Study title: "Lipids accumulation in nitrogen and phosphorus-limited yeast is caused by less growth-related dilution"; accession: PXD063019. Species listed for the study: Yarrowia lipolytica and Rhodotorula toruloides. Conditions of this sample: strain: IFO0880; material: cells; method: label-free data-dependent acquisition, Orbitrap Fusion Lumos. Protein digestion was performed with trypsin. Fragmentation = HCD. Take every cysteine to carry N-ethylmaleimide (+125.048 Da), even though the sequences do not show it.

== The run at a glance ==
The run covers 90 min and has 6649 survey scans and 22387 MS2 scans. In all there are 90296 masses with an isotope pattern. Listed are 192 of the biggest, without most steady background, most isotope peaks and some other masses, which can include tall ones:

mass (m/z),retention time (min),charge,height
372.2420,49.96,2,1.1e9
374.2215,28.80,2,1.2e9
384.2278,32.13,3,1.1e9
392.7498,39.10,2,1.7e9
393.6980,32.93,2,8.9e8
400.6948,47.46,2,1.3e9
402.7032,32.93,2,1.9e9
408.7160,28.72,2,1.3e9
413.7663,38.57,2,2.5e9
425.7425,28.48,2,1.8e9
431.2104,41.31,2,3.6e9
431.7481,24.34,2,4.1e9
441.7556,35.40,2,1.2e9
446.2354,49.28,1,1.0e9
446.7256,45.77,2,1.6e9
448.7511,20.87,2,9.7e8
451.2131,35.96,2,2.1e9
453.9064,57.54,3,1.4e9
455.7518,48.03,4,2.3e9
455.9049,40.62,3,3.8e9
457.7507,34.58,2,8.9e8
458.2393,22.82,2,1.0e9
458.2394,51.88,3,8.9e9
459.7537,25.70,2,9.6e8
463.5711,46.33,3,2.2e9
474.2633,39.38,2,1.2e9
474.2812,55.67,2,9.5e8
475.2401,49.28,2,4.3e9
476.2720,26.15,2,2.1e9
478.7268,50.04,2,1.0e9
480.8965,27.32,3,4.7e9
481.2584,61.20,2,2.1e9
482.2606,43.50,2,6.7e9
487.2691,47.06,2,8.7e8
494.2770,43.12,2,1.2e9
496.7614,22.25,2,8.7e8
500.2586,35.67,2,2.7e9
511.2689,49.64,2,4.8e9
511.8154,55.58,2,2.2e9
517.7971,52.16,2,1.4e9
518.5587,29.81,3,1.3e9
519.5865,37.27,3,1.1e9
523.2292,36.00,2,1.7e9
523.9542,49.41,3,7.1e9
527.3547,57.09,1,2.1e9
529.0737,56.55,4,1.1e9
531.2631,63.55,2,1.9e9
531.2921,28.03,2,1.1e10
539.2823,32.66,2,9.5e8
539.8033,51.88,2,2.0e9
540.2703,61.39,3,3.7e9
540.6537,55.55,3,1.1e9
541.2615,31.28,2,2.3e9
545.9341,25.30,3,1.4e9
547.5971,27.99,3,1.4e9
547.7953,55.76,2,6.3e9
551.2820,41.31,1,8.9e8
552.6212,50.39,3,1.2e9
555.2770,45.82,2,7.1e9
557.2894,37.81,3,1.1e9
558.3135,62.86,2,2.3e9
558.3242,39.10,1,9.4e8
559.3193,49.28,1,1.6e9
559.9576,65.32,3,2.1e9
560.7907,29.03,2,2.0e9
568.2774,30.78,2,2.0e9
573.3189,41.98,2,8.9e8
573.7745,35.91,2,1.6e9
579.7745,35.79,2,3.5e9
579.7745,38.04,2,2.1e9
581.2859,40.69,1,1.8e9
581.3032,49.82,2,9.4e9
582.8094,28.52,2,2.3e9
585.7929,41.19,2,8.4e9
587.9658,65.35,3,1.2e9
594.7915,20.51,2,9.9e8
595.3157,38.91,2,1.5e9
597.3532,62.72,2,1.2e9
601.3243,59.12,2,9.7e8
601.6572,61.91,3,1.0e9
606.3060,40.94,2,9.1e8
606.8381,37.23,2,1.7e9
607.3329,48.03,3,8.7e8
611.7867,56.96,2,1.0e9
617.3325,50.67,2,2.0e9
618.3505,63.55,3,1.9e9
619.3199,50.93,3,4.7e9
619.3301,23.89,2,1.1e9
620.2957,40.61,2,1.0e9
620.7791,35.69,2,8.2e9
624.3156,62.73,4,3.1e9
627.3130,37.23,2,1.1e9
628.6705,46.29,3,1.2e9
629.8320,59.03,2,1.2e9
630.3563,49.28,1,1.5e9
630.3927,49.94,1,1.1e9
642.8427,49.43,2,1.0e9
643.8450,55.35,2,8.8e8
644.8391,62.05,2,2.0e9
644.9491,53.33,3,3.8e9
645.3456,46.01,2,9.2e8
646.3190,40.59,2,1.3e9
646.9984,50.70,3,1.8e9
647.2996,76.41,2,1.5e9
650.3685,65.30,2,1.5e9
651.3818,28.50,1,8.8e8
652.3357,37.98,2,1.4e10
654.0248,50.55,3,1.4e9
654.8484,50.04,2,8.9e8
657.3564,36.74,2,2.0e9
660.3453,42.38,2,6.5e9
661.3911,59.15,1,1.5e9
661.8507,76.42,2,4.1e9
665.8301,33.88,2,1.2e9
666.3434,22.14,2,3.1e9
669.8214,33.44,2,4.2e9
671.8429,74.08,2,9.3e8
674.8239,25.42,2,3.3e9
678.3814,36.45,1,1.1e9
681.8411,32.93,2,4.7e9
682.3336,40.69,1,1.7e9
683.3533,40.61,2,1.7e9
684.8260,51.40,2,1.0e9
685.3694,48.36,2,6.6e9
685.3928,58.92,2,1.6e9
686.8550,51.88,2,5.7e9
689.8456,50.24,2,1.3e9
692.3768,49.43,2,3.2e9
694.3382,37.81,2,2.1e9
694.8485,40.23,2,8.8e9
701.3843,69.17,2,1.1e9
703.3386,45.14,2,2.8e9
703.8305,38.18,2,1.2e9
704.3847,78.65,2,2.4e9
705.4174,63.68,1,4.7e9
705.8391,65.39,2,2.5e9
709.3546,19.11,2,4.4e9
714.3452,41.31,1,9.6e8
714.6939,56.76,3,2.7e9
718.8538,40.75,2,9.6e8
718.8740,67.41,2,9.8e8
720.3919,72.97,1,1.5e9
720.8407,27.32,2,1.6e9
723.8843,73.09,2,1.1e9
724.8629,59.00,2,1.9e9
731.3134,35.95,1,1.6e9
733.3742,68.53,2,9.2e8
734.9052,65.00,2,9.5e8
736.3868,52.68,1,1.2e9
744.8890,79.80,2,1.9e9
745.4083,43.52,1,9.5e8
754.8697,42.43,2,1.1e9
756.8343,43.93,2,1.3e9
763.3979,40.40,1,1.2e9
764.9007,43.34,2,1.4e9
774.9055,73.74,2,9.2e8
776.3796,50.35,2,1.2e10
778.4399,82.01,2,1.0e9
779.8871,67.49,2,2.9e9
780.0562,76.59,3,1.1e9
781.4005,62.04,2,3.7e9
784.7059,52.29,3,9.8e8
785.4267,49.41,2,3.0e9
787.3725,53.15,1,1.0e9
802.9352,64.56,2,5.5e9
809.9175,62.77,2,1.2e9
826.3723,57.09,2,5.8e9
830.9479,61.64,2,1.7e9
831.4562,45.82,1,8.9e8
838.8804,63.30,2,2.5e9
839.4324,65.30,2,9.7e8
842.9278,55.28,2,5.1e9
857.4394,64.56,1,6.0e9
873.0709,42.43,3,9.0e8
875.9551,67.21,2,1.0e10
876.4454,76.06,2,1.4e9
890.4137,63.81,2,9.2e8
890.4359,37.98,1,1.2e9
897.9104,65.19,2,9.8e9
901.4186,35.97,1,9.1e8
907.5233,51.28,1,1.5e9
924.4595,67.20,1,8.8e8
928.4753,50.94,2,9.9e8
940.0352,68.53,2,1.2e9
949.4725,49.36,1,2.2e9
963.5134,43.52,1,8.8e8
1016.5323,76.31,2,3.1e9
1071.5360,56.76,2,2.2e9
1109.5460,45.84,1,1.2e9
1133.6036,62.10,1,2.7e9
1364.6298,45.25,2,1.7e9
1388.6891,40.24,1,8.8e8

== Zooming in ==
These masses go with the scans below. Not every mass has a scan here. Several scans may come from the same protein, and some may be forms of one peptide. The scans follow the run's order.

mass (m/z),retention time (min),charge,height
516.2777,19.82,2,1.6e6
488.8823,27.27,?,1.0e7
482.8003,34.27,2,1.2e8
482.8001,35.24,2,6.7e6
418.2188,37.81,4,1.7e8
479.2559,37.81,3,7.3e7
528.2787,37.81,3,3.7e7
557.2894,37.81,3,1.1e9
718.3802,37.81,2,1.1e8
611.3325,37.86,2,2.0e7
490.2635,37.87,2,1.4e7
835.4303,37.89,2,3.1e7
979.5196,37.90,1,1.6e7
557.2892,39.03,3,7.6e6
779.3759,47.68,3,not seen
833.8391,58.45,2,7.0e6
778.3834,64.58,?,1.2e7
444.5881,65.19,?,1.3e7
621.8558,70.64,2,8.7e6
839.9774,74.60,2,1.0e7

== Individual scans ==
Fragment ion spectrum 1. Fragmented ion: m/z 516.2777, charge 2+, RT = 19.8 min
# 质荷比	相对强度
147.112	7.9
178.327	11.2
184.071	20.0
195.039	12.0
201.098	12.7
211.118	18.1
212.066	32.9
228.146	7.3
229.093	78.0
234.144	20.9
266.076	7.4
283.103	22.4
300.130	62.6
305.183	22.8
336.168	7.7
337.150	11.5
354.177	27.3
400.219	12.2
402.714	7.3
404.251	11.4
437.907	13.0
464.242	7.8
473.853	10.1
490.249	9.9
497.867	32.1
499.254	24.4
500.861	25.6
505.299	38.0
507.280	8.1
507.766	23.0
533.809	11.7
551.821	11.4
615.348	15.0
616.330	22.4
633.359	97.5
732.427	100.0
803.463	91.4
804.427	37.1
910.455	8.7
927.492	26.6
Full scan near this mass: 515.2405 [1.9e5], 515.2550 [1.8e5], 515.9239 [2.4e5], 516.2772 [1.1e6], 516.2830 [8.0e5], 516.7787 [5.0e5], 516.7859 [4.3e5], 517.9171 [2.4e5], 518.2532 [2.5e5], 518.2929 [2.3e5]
Peak annotations: 147.11: y1 +K; 234.14: y2 +S; 305.18: y3 +A; 404.25: y4 +V; 505.30: y5 +T; 633.36: y6 +Q; 732.43: y7 +V; 803.46: y8 +A; 229.09: b2 +NN; 300.13: b3 +A; 615.35: y6-18; 616.33: y6-17; 212.07: b2-17; 283.10: b3-17; 201.10: a2; 507.77: precursor-17^2; 400.22: int. AVQT
Likeliest peptide: NNAVQTVASK
Conf.: 0.99

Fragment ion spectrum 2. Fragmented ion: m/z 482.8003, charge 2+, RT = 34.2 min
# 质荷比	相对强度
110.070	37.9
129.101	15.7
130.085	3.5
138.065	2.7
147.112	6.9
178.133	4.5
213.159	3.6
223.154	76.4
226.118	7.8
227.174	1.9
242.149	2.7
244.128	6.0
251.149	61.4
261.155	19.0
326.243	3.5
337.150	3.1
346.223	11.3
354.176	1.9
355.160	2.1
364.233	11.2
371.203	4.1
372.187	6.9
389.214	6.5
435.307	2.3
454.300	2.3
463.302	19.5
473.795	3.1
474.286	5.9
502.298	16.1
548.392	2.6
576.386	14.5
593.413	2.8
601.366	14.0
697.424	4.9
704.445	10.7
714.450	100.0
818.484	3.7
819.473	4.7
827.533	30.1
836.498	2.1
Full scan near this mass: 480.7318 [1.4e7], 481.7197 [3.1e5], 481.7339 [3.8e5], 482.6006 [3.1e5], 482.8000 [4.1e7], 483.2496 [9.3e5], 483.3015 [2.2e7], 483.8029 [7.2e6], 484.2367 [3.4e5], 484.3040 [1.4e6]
Peak annotations: 147.11: y1 +K; 261.16: y2 +N; 389.21: y3 +Q; 502.30: y4 +L; 601.37: y5 +V; 714.45: y6 +L; 827.53: y7 +I; 251.15: b2 +HI; 364.23: b3 +L; 463.30: b4 +V; 576.39: b5 +L; 704.45: b6 +Q; 818.48: b7 +N; 129.10: y1-18; 130.09: y1-17; 244.13: y2-17; 371.20: y3-18; 372.19: y3-17; 697.42: y6-17; 346.22: b3-18; 223.15: a2; 435.31: a4; 548.39: a5; 473.80: precursor-18^2; 474.29: precursor-17^2; 213.16: int. LV; 227.17: int. IL; 242.15: int. LQ; 326.24: int. ILV; 454.30: int. LVLQ; 110.07: imm. H
Likeliest peptide: HILVLQNK
Conf.: 0.99

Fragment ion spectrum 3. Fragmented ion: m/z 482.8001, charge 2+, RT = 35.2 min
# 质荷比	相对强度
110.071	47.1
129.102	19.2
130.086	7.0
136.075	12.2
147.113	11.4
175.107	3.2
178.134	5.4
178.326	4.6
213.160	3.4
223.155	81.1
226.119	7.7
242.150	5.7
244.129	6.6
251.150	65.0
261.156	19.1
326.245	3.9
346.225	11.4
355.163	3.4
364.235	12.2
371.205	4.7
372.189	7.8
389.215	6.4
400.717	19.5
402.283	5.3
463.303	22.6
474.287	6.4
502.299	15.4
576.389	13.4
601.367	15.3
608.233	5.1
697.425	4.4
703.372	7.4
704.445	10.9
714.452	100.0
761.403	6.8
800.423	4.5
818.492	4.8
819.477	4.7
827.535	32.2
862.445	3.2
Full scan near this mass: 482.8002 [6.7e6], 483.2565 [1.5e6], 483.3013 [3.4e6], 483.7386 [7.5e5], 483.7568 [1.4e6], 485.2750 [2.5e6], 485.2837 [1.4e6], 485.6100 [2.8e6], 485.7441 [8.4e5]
The same precursor as scan 2. Recurring here: scan 2's b7, y1, y2, y3, y4, y5, y6 and y7.
Peak annotations: 147.11: y1 +K; 261.16: y2 +N; 389.22: y3 +Q; 502.30: y4 +L; 601.37: y5 +V; 714.45: y6 +L; 827.54: y7 +I; 251.15: b2 +HI; 364.24: b3 +L; 463.30: b4 +V; 576.39: b5 +L; 704.45: b6 +Q; 818.49: b7 +N; 129.10: y1-18; 130.09: y1-17; 244.13: y2-17; 371.21: y3-18; 372.19: y3-17; 697.43: y6-17; 346.23: b3-18; 223.16: a2; 474.29: precursor-17^2; 213.16: int. LV; 242.15: int. LQ; 326.25: int. ILV; 110.07: imm. H
Likeliest peptide: HILVLQNK
Conf.: 0.99

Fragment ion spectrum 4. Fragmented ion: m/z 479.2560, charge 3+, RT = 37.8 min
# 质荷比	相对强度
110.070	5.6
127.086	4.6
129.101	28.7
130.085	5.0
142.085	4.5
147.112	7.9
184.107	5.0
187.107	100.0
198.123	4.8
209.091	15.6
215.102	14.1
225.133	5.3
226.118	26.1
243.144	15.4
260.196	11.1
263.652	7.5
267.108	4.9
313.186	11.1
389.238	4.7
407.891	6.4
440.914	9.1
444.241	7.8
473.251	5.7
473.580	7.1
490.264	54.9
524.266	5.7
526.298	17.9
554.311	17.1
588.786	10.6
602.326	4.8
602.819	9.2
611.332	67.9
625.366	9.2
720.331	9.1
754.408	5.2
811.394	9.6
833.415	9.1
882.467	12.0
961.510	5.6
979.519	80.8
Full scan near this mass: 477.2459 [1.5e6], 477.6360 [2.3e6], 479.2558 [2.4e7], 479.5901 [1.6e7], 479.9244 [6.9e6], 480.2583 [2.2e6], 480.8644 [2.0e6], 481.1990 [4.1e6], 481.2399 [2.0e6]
Peak annotations: 147.11: y1 +K; 260.20: y2 +L; 389.24: y3 +E; 526.30: y4 +H; 263.65: y4^2; 625.37: y5 +V; 313.19: y5^2; 754.41: y6 +E; 882.47: y8 +GA; 979.52: y9 +P; 490.26: y9^2; 554.31: y10^2 +K; 611.33: y11^2 +N; 407.89: y11^3; 440.91: y12^3 +V; 215.10: b2 +DV; 811.39: b8; 524.27: b10^2 +VH; 588.79: b11^2 +E; 129.10: y1-18; 130.09: y1-17; 961.51: y9-18; 602.33: y11-18^2; 602.82: y11-17^2; 187.11: a2; 473.25: precursor-18^3; 473.58: precursor-17^3; 226.12: int. PGA; 243.14: int. NK; 267.11: int. HE; 110.07: imm. H
Likeliest peptide: DVNKPGAEVHELK
Conf.: 0.99

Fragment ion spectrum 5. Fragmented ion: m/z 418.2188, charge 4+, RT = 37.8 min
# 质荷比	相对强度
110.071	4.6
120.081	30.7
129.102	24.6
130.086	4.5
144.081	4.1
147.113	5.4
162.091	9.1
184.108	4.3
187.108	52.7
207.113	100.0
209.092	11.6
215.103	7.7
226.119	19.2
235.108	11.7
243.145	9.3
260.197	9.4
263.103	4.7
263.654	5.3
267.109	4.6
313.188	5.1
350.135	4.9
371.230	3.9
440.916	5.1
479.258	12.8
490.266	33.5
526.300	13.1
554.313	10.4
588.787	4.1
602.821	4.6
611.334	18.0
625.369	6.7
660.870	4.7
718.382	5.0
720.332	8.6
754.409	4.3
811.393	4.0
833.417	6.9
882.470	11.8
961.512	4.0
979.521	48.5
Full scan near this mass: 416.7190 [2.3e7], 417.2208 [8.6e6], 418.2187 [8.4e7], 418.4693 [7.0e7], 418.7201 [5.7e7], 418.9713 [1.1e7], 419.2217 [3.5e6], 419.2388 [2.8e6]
Relative to scan 4, this peptide measures about 234.10 Da heavier. The two peak together, so the shorter may have broken off the longer in the ion source. Shared peaks include that scan's y5^2, y6, y8, y9, y9^2, y10^2, y11^2 and y12^3.
Peak annotations: 147.11: y1 +K; 260.20: y2 +L; 526.30: y4 +HE; 263.65: y4^2; 625.37: y5 +V; 313.19: y5^2; 754.41: y6 +E; 882.47: y8 +GA; 979.52: y9 +P; 490.27: y9^2; 554.31: y10^2 +K; 611.33: y11^2 +N; 660.87: y12^2 +V; 440.92: y12^3; 718.38: y13^2 +D; 479.26: y13^3; 235.11: b2 +SF; 350.14: b3 +D; 129.10: y1-18; 130.09: y1-17; 371.23: y3-18; 961.51: y9-18; 602.82: y11-17^2; 207.11: a2; 187.11: int. DV-28; 215.10: int. DV; 226.12: int. PGA; 243.15: int. NK; 263.10: int. FD; 267.11: int. HE; 110.07: imm. H; 120.08: imm. F
Likeliest peptide: SFDVNKPGAEVHELK
Conf.: 0.99

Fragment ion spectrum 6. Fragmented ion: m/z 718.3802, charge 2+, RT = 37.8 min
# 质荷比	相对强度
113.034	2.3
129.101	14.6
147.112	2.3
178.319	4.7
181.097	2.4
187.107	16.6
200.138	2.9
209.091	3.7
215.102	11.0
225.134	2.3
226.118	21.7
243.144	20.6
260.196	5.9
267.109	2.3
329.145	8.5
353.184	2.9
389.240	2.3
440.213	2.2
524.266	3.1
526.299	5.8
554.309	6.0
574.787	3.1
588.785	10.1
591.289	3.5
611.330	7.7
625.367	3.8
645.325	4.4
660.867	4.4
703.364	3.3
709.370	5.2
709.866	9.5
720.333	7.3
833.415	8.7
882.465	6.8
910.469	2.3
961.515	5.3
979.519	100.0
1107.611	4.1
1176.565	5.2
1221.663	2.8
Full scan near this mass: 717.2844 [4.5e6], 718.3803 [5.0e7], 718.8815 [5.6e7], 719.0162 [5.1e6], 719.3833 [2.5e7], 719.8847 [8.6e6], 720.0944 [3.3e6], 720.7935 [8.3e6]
The same neutral mass as scan 4, in a different charge state and at about the same time. Shared peaks include that scan's y2, y3, y4, y5, y8, y9, y10^2 and y11^2.
Peak annotations: 147.11: y1 +K; 260.20: y2 +L; 389.24: y3 +E; 526.30: y4 +H; 625.37: y5 +V; 882.47: y8 +GAE; 979.52: y9 +P; 1107.61: y10 +K; 554.31: y10^2; 1221.66: y11 +N; 611.33: y11^2; 660.87: y12^2 +V; 215.10: b2 +DV; 329.15: b3 +N; 910.47: b9; 524.27: b10^2 +H; 1176.57: b11 +E; 588.79: b11^2; 645.33: b12^2 +L; 129.10: y1-18; 961.52: y9-18; 440.21: b4-17; 187.11: a2; 709.37: precursor-18^2; 709.87: precursor-17^2; 226.12: int. PGA; 243.14: int. NK; 267.11: int. HE; 591.29: int. PGAEVH
Likeliest peptide: DVNKPGAEVHELK
Conf.: 0.99

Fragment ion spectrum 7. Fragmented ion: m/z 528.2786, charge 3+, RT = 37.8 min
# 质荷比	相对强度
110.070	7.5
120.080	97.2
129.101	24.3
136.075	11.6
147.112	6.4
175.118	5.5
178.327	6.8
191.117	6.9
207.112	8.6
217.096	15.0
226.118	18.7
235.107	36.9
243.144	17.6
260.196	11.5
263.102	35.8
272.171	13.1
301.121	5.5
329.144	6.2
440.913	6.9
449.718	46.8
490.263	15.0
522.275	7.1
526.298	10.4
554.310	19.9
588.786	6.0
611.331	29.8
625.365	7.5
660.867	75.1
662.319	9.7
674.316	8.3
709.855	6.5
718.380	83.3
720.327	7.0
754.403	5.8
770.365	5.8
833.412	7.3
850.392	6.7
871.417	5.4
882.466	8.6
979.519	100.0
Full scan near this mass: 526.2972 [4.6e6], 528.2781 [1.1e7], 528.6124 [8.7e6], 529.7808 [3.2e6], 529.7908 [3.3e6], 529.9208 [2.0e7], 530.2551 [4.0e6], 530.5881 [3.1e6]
Relative to scan 5, the neutral mass is about 87.03 Da lighter. The two peak together, so the shorter may have broken off the longer in the ion source. Shared peaks include that scan's y8, y9, y9^2, y10^2, y11^2, y12^2, y12^3 and y13^2. Moved by the same mass: that scan's b3 to 263.10 (b2 here).
Peak annotations: 147.11: y1 +K; 260.20: y2 +L; 526.30: y4 +HE; 625.37: y5 +V; 754.40: y6 +E; 882.47: y8 +GA; 979.52: y9 +P; 490.26: y9^2; 554.31: y10^2 +K; 611.33: y11^2 +N; 660.87: y12^2 +V; 440.91: y12^3; 718.38: y13^2 +D; 263.10: b2 +FD; 662.32: b12^2; 129.10: y1-18; 588.79: b11-18^2; 709.86: b13-18^2; 235.11: a2; 522.28: precursor-18^3; 226.12: int. PGA; 243.14: int. NK; 329.14: int. DVN; 110.07: imm. H; 120.08: imm. F
Likeliest peptide: FDVNKPGAEVHELK
Conf.: 0.99

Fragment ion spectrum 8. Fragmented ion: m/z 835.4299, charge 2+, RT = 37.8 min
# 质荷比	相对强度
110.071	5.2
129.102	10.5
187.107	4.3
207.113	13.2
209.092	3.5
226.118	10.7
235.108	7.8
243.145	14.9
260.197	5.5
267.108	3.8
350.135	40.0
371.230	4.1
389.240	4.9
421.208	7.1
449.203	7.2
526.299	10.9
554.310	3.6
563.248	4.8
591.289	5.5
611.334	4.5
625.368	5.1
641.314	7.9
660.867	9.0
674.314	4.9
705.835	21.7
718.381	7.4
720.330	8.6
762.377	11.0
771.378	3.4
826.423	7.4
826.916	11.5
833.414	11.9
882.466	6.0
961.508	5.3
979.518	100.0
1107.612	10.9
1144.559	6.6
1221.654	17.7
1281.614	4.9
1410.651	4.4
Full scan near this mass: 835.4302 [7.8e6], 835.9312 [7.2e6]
The same neutral mass as scan 5, in a different charge state and at about the same time. The peaks in common include that scan's y4, y5, y8, y9, y10^2, y11^2, y12^2 and y13^2.
Peak annotations: 260.20: y2 +LK; 389.24: y3 +E; 526.30: y4 +H; 625.37: y5 +V; 882.47: y8 +GAE; 979.52: y9 +P; 1107.61: y10 +K; 554.31: y10^2; 1221.65: y11 +N; 611.33: y11^2; 660.87: y12^2 +V; 718.38: y13^2 +D; 235.11: b2 +SF; 350.14: b3 +D; 449.20: b4 +V; 563.25: b5 +N; 1144.56: b11; 1281.61: b12 +H; 641.31: b12^2; 1410.65: b13 +E; 705.84: b13^2; 762.38: b14^2 +L; 129.10: y1-18; 371.23: y3-18; 961.51: y9-18; 674.31: b6-17; 207.11: a2; 421.21: a4; 826.42: precursor-18^2; 826.92: precursor-17^2; 226.12: int. PGA; 243.15: int. NK; 267.11: int. HE; 591.29: int. PGAEVH; 110.07: imm. H
Likeliest peptide: SFDVNKPGAEVHELK
Conf.: 0.99

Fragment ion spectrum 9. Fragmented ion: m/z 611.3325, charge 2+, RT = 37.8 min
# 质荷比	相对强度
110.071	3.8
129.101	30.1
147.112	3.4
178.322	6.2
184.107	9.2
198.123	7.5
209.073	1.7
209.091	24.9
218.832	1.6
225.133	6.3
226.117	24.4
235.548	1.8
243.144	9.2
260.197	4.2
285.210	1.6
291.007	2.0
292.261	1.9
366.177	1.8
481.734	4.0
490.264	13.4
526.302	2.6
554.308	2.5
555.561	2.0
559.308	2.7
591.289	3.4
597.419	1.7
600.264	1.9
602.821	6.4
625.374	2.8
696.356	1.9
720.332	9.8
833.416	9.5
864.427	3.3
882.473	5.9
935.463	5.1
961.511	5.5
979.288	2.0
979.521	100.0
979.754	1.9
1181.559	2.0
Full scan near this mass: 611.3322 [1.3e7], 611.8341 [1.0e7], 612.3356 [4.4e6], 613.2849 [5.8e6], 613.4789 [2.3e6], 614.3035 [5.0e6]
Relative to scan 6, this peptide measures about 214.10 Da lighter. Shared peaks include that scan's y1, y2, y4, y5, y8, y9 and y10^2. Shifted by that mass, divided by the ion's charge: scan 6's b11^2 to 481.73 (b9^2 here).
Peak annotations: 147.11: y1 +K; 260.20: y2 +L; 526.30: y4 +HE; 625.37: y5 +V; 882.47: y8 +GAE; 979.52: y9 +P; 490.26: y9^2; 554.31: y10^2 +K; 243.14: b2 +NK; 696.36: b7; 833.42: b8 +H; 481.73: b9^2 +E; 129.10: y1-18; 961.51: y9-18; 225.13: b2-18; 226.12: b2-17; 602.82: precursor-17^2; 366.18: int. EVH; 591.29: int. PGAEVH; 110.07: imm. H
Likeliest peptide: NKPGAEVHELK
Conf.: 0.99

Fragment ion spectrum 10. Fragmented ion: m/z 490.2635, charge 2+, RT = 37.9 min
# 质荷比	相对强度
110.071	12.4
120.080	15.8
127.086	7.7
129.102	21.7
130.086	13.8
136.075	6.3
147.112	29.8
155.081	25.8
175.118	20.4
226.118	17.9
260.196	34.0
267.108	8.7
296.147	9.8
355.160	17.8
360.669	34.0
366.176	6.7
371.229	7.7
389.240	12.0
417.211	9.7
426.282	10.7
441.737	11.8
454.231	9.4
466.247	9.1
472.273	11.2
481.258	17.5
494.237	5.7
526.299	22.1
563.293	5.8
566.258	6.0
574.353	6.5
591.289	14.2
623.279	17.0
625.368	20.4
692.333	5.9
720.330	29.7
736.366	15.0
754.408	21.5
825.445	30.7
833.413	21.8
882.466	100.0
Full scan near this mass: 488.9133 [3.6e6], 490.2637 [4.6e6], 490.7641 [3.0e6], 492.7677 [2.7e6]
Compared with scan 9, the neutral mass is about 242.14 Da lighter. The peaks in common include that scan's y1, y2, y4, y5 and y8. Shifted by that mass, divided by the ion's charge: that scan's b8 to 591.29 (b6 here), b9^2 to 360.67 (b7^2 here).
Peak annotations: 147.11: y1 +K; 260.20: y2 +L; 389.24: y3 +E; 526.30: y4 +H; 625.37: y5 +V; 754.41: y6 +E; 825.45: y7 +A; 882.47: y8 +G; 441.74: y8^2; 155.08: b2 +PG; 226.12: b3 +A; 355.16: b4 +E; 454.23: b5 +V; 591.29: b6 +H; 296.15: b6^2; 720.33: b7 +E; 360.67: b7^2; 833.41: b8 +L; 417.21: b8^2; 129.10: y1-18; 130.09: y1-17; 371.23: y3-18; 127.09: a2; 563.29: a6; 692.33: a7; 481.26: precursor-18^2; 267.11: int. HE; 366.18: int. EVH; 110.07: imm. H
Likeliest peptide: PGAEVHELK
Conf.: 0.99

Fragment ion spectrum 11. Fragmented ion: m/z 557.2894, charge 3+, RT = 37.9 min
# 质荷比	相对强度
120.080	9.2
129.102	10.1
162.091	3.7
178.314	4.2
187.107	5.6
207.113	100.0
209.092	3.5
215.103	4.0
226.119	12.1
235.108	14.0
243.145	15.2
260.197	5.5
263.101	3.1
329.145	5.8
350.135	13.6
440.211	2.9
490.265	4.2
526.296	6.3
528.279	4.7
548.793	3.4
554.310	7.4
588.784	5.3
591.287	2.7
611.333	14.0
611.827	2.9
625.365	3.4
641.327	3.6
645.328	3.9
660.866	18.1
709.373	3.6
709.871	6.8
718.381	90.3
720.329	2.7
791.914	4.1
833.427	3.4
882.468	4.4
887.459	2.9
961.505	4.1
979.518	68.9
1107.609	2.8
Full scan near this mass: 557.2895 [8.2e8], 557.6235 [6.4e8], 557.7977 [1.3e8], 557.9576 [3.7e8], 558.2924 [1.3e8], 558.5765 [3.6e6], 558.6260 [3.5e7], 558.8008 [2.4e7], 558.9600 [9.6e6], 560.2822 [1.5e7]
Same neutral mass as scan 5, at another charge and at about the same time. Shared peaks include that scan's y5, y8, y9, y9^2, y10^2, y11^2, y12^2 and y13^2.
Peak annotations: 260.20: y2 +LK; 526.30: y4 +HE; 625.37: y5 +V; 882.47: y8 +GAE; 979.52: y9 +P; 490.27: y9^2; 1107.61: y10 +K; 554.31: y10^2; 611.33: y11^2 +N; 660.87: y12^2 +V; 718.38: y13^2 +D; 791.91: y14^2 +F; 528.28: y14^3; 235.11: b2 +SF; 350.14: b3 +D; 129.10: y1-18; 961.51: y9-18; 709.37: y13-18^2; 709.87: y13-17^2; 207.11: a2; 187.11: int. DV-28; 215.10: int. DV; 226.12: int. PGA; 243.15: int. NK; 263.10: int. FD; 329.15: int. DVN; 591.29: int. PGAEVH; 120.08: imm. F
Likeliest peptide: SFDVNKPGAEVHELK
Conf.: 0.99

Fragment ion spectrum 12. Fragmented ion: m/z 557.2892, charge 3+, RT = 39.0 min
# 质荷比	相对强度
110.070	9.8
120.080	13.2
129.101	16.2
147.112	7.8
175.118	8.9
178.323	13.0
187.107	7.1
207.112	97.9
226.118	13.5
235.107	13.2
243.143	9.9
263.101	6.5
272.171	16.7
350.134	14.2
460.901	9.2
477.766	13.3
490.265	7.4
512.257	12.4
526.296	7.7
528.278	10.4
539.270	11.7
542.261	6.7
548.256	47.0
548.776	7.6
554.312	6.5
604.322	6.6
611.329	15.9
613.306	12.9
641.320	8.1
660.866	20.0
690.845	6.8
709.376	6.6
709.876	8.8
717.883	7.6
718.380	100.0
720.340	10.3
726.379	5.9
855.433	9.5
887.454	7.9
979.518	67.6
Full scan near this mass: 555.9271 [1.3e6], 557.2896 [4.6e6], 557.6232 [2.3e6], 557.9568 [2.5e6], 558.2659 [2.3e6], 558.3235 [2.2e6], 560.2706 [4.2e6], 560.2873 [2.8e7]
Same neutral mass as scan 5, at another charge. Shared peaks include scan 5's y1, y4, y9, y9^2, y10^2, y11^2, y12^2 and y13^2.
Peak annotations: 147.11: y1 +K; 526.30: y4 +HEL; 979.52: y9; 490.27: y9^2; 554.31: y10^2 +K; 611.33: y11^2 +N; 660.87: y12^2 +V; 718.38: y13^2 +D; 528.28: y14^3 +F; 235.11: b2 +SF; 350.13: b3 +D; 641.32: b12^2; 129.10: y1-18; 709.38: y13-18^2; 709.88: y13-17^2; 207.11: a2; 226.12: int. PGA; 243.14: int. NK; 263.10: int. FD; 110.07: imm. H; 120.08: imm. F
Likeliest peptide: SFDVNKPGAEVHELK
Conf.: 0.99

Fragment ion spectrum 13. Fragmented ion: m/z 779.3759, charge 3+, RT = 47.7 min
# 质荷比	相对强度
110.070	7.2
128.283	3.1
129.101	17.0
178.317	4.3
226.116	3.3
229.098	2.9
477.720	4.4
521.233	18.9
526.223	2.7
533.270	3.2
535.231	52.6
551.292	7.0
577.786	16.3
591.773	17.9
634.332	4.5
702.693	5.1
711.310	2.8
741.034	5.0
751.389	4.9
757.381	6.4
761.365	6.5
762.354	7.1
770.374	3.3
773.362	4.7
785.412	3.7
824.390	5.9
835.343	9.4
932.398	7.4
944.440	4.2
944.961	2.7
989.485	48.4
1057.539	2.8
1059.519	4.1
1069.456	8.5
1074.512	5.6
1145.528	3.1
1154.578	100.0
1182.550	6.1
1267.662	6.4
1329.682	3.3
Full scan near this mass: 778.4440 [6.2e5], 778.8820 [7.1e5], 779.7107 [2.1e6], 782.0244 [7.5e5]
Peak annotations: 944.44: y9; 1154.58: y11 +PL; 577.79: y11^2; 1267.66: y12 +I; 634.33: y12^2; 751.39: y14^2 +PH; 989.49: y18^2; 702.69: y19^3 +K; 741.03: y20^3 +D; 835.34: b7; 932.40: b8 +P; 1069.46: b9 +H; 535.23: b9^2; 1182.55: b10 +I; 591.77: b10^2; 1059.52: b19^2; 526.22: b9-18^2; 711.31: int. PESYPH; 110.07: imm. H
Likeliest peptide: DDKPESYPHIPLNRPGTAEEA
Conf.: 0.90

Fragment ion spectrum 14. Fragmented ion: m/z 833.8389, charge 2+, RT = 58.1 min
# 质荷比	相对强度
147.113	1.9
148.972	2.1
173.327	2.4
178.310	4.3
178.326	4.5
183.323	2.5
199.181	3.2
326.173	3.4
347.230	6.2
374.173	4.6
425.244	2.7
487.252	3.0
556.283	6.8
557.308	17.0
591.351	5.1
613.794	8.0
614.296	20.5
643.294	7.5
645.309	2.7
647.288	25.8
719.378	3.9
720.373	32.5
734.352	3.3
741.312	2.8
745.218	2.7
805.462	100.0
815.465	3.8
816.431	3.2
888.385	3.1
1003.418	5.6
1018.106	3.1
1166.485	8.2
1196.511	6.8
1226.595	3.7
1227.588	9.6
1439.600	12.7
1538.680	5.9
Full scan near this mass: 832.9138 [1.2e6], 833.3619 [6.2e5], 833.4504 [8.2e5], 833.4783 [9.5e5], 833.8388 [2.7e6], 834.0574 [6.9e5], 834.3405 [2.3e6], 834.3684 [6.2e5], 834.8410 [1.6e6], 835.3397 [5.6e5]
Peak annotations: 147.11: y1 +K; 643.29: y6; 1196.51: y10; 647.29: y11^2 +P
Likeliest peptide: EDEPPCEVPGCGGK
Conf.: 0.75

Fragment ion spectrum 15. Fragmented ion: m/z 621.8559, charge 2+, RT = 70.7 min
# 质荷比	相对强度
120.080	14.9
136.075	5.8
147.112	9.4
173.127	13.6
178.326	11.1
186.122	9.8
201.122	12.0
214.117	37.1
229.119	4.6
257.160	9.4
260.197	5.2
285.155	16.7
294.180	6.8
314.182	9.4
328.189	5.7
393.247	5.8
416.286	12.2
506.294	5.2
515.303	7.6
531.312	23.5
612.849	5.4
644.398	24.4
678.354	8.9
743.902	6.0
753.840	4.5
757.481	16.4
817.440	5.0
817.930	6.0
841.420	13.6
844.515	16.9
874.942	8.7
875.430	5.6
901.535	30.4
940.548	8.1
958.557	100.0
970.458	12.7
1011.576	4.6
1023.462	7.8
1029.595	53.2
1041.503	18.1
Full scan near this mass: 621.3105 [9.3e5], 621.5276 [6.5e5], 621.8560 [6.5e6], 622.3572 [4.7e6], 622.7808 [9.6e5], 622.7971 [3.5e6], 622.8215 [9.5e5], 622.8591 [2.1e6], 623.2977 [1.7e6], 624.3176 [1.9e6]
Peak annotations: 147.11: y1 +K; 260.20: y2 +L; 416.29: y4 +GV; 531.31: y5 +N[Deamidated]; 644.40: y6 +L; 757.48: y7 +L; 844.52: y8 +S; 901.54: y9 +G; 958.56: y10 +G; 1029.60: y11 +A; 515.30: y11^2; 214.12: b3 +GGV; 285.16: b4 +A; 940.55: y10-18; 1011.58: y11-18; 506.29: y11-18^2; 186.12: a3; 257.16: a4; 612.85: precursor-18^2; 173.13: int. SL-28; 201.12: int. SL; 229.12: int. LN[Deamidated]
Likeliest peptide: GGVAGGSLLN[Deamidated]GVLK
Conf.: 0.99

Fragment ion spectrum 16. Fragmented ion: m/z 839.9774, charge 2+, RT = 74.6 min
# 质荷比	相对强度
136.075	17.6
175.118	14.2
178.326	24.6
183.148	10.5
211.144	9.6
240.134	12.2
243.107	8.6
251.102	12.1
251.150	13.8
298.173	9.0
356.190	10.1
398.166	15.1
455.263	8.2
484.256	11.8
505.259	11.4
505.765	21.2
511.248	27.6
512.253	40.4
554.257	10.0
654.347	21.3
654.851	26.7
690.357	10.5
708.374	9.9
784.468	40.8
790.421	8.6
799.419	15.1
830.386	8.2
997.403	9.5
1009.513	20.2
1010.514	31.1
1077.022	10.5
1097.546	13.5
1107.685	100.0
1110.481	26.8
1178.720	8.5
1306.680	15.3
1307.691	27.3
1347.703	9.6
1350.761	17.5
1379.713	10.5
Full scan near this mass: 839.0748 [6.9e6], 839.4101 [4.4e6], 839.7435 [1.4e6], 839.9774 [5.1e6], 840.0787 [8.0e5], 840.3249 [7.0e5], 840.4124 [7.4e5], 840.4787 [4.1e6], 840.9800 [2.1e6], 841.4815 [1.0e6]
Peak annotations: 175.12: y1 +R; 784.47: y7; 1107.69: y10 +PII; 1178.72: y11 +A; 1350.76: y13 +DG; 240.13: b3-18; 554.26: b7-18; 298.17: int. PIS
Likeliest peptide: GTVADGAPIIPISAQLR
Conf.: 0.90

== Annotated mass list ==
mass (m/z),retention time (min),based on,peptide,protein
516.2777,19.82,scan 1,NNAVQTVASK,Eukaryotic translation initiation factor 2 subunit gamma (A0A061B552)
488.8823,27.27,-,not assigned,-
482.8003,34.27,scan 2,HILVLQNK,Eukaryotic translation initiation factor 2 subunit gamma (A0A061B552)
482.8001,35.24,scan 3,HILVLQNK,Eukaryotic translation initiation factor 2 subunit gamma (A0A061B552)
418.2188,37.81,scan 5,SFDVNKPGAEVHELK,Eukaryotic translation initiation factor 2 subunit gamma (A0A061B552)
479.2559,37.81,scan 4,DVNKPGAEVHELK,Eukaryotic translation initiation factor 2 subunit gamma (A0A061B552)
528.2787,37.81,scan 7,FDVNKPGAEVHELK,Eukaryotic translation initiation factor 2 subunit gamma (A0A061B552)
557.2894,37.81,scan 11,SFDVNKPGAEVHELK,Eukaryotic translation initiation factor 2 subunit gamma (A0A061B552)
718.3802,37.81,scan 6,DVNKPGAEVHELK,Eukaryotic translation initiation factor 2 subunit gamma (A0A061B552)
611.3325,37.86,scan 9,NKPGAEVHELK,Eukaryotic translation initiation factor 2 subunit gamma (A0A061B552)
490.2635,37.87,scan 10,PGAEVHELK,Eukaryotic translation initiation factor 2 subunit gamma (A0A061B552)
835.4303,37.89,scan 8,SFDVNKPGAEVHELK,Eukaryotic translation initiation factor 2 subunit gamma (A0A061B552)
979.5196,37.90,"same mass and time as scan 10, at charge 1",PGAEVHELK,Eukaryotic translation initiation factor 2 subunit gamma (A0A061B552)
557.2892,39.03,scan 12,SFDVNKPGAEVHELK,Eukaryotic translation initiation factor 2 subunit gamma (A0A061B552)
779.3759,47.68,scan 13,DDKPESYPHIPLNRPGTAEEA,3-oxoacyl-[acyl-carrier-protein] reductase (A0A2S9ZZ46)
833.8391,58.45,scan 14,EDEPPCEVPGCGGK (uncertain),"Eukaryotic translation initiation factor 2 subunit gamma (A0A061B552), if the peptide is right"
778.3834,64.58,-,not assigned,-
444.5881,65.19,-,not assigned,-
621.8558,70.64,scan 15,GGVAGGSLLN[Deamidated]GVLK,Eukaryotic translation initiation factor 2 subunit gamma (A0A061B552)
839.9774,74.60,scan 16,GTVADGAPIIPISAQLR,Eukaryotic translation initiation factor 2 subunit gamma (A0A061B552)

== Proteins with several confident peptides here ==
- Scans 1, 2, 3, 4, 5, 6, 7, 8, 9, 10, 11, 12, 15 and 16: 9 peptides of Eukaryotic translation initiation factor 2 subunit gamma (FGENESH: predicted gene_11.65, A0A061B552). These scans cover residues 36-45, 218-225, 247-263 and 295-323 of its 503 residues. Scan 14 may belong here too.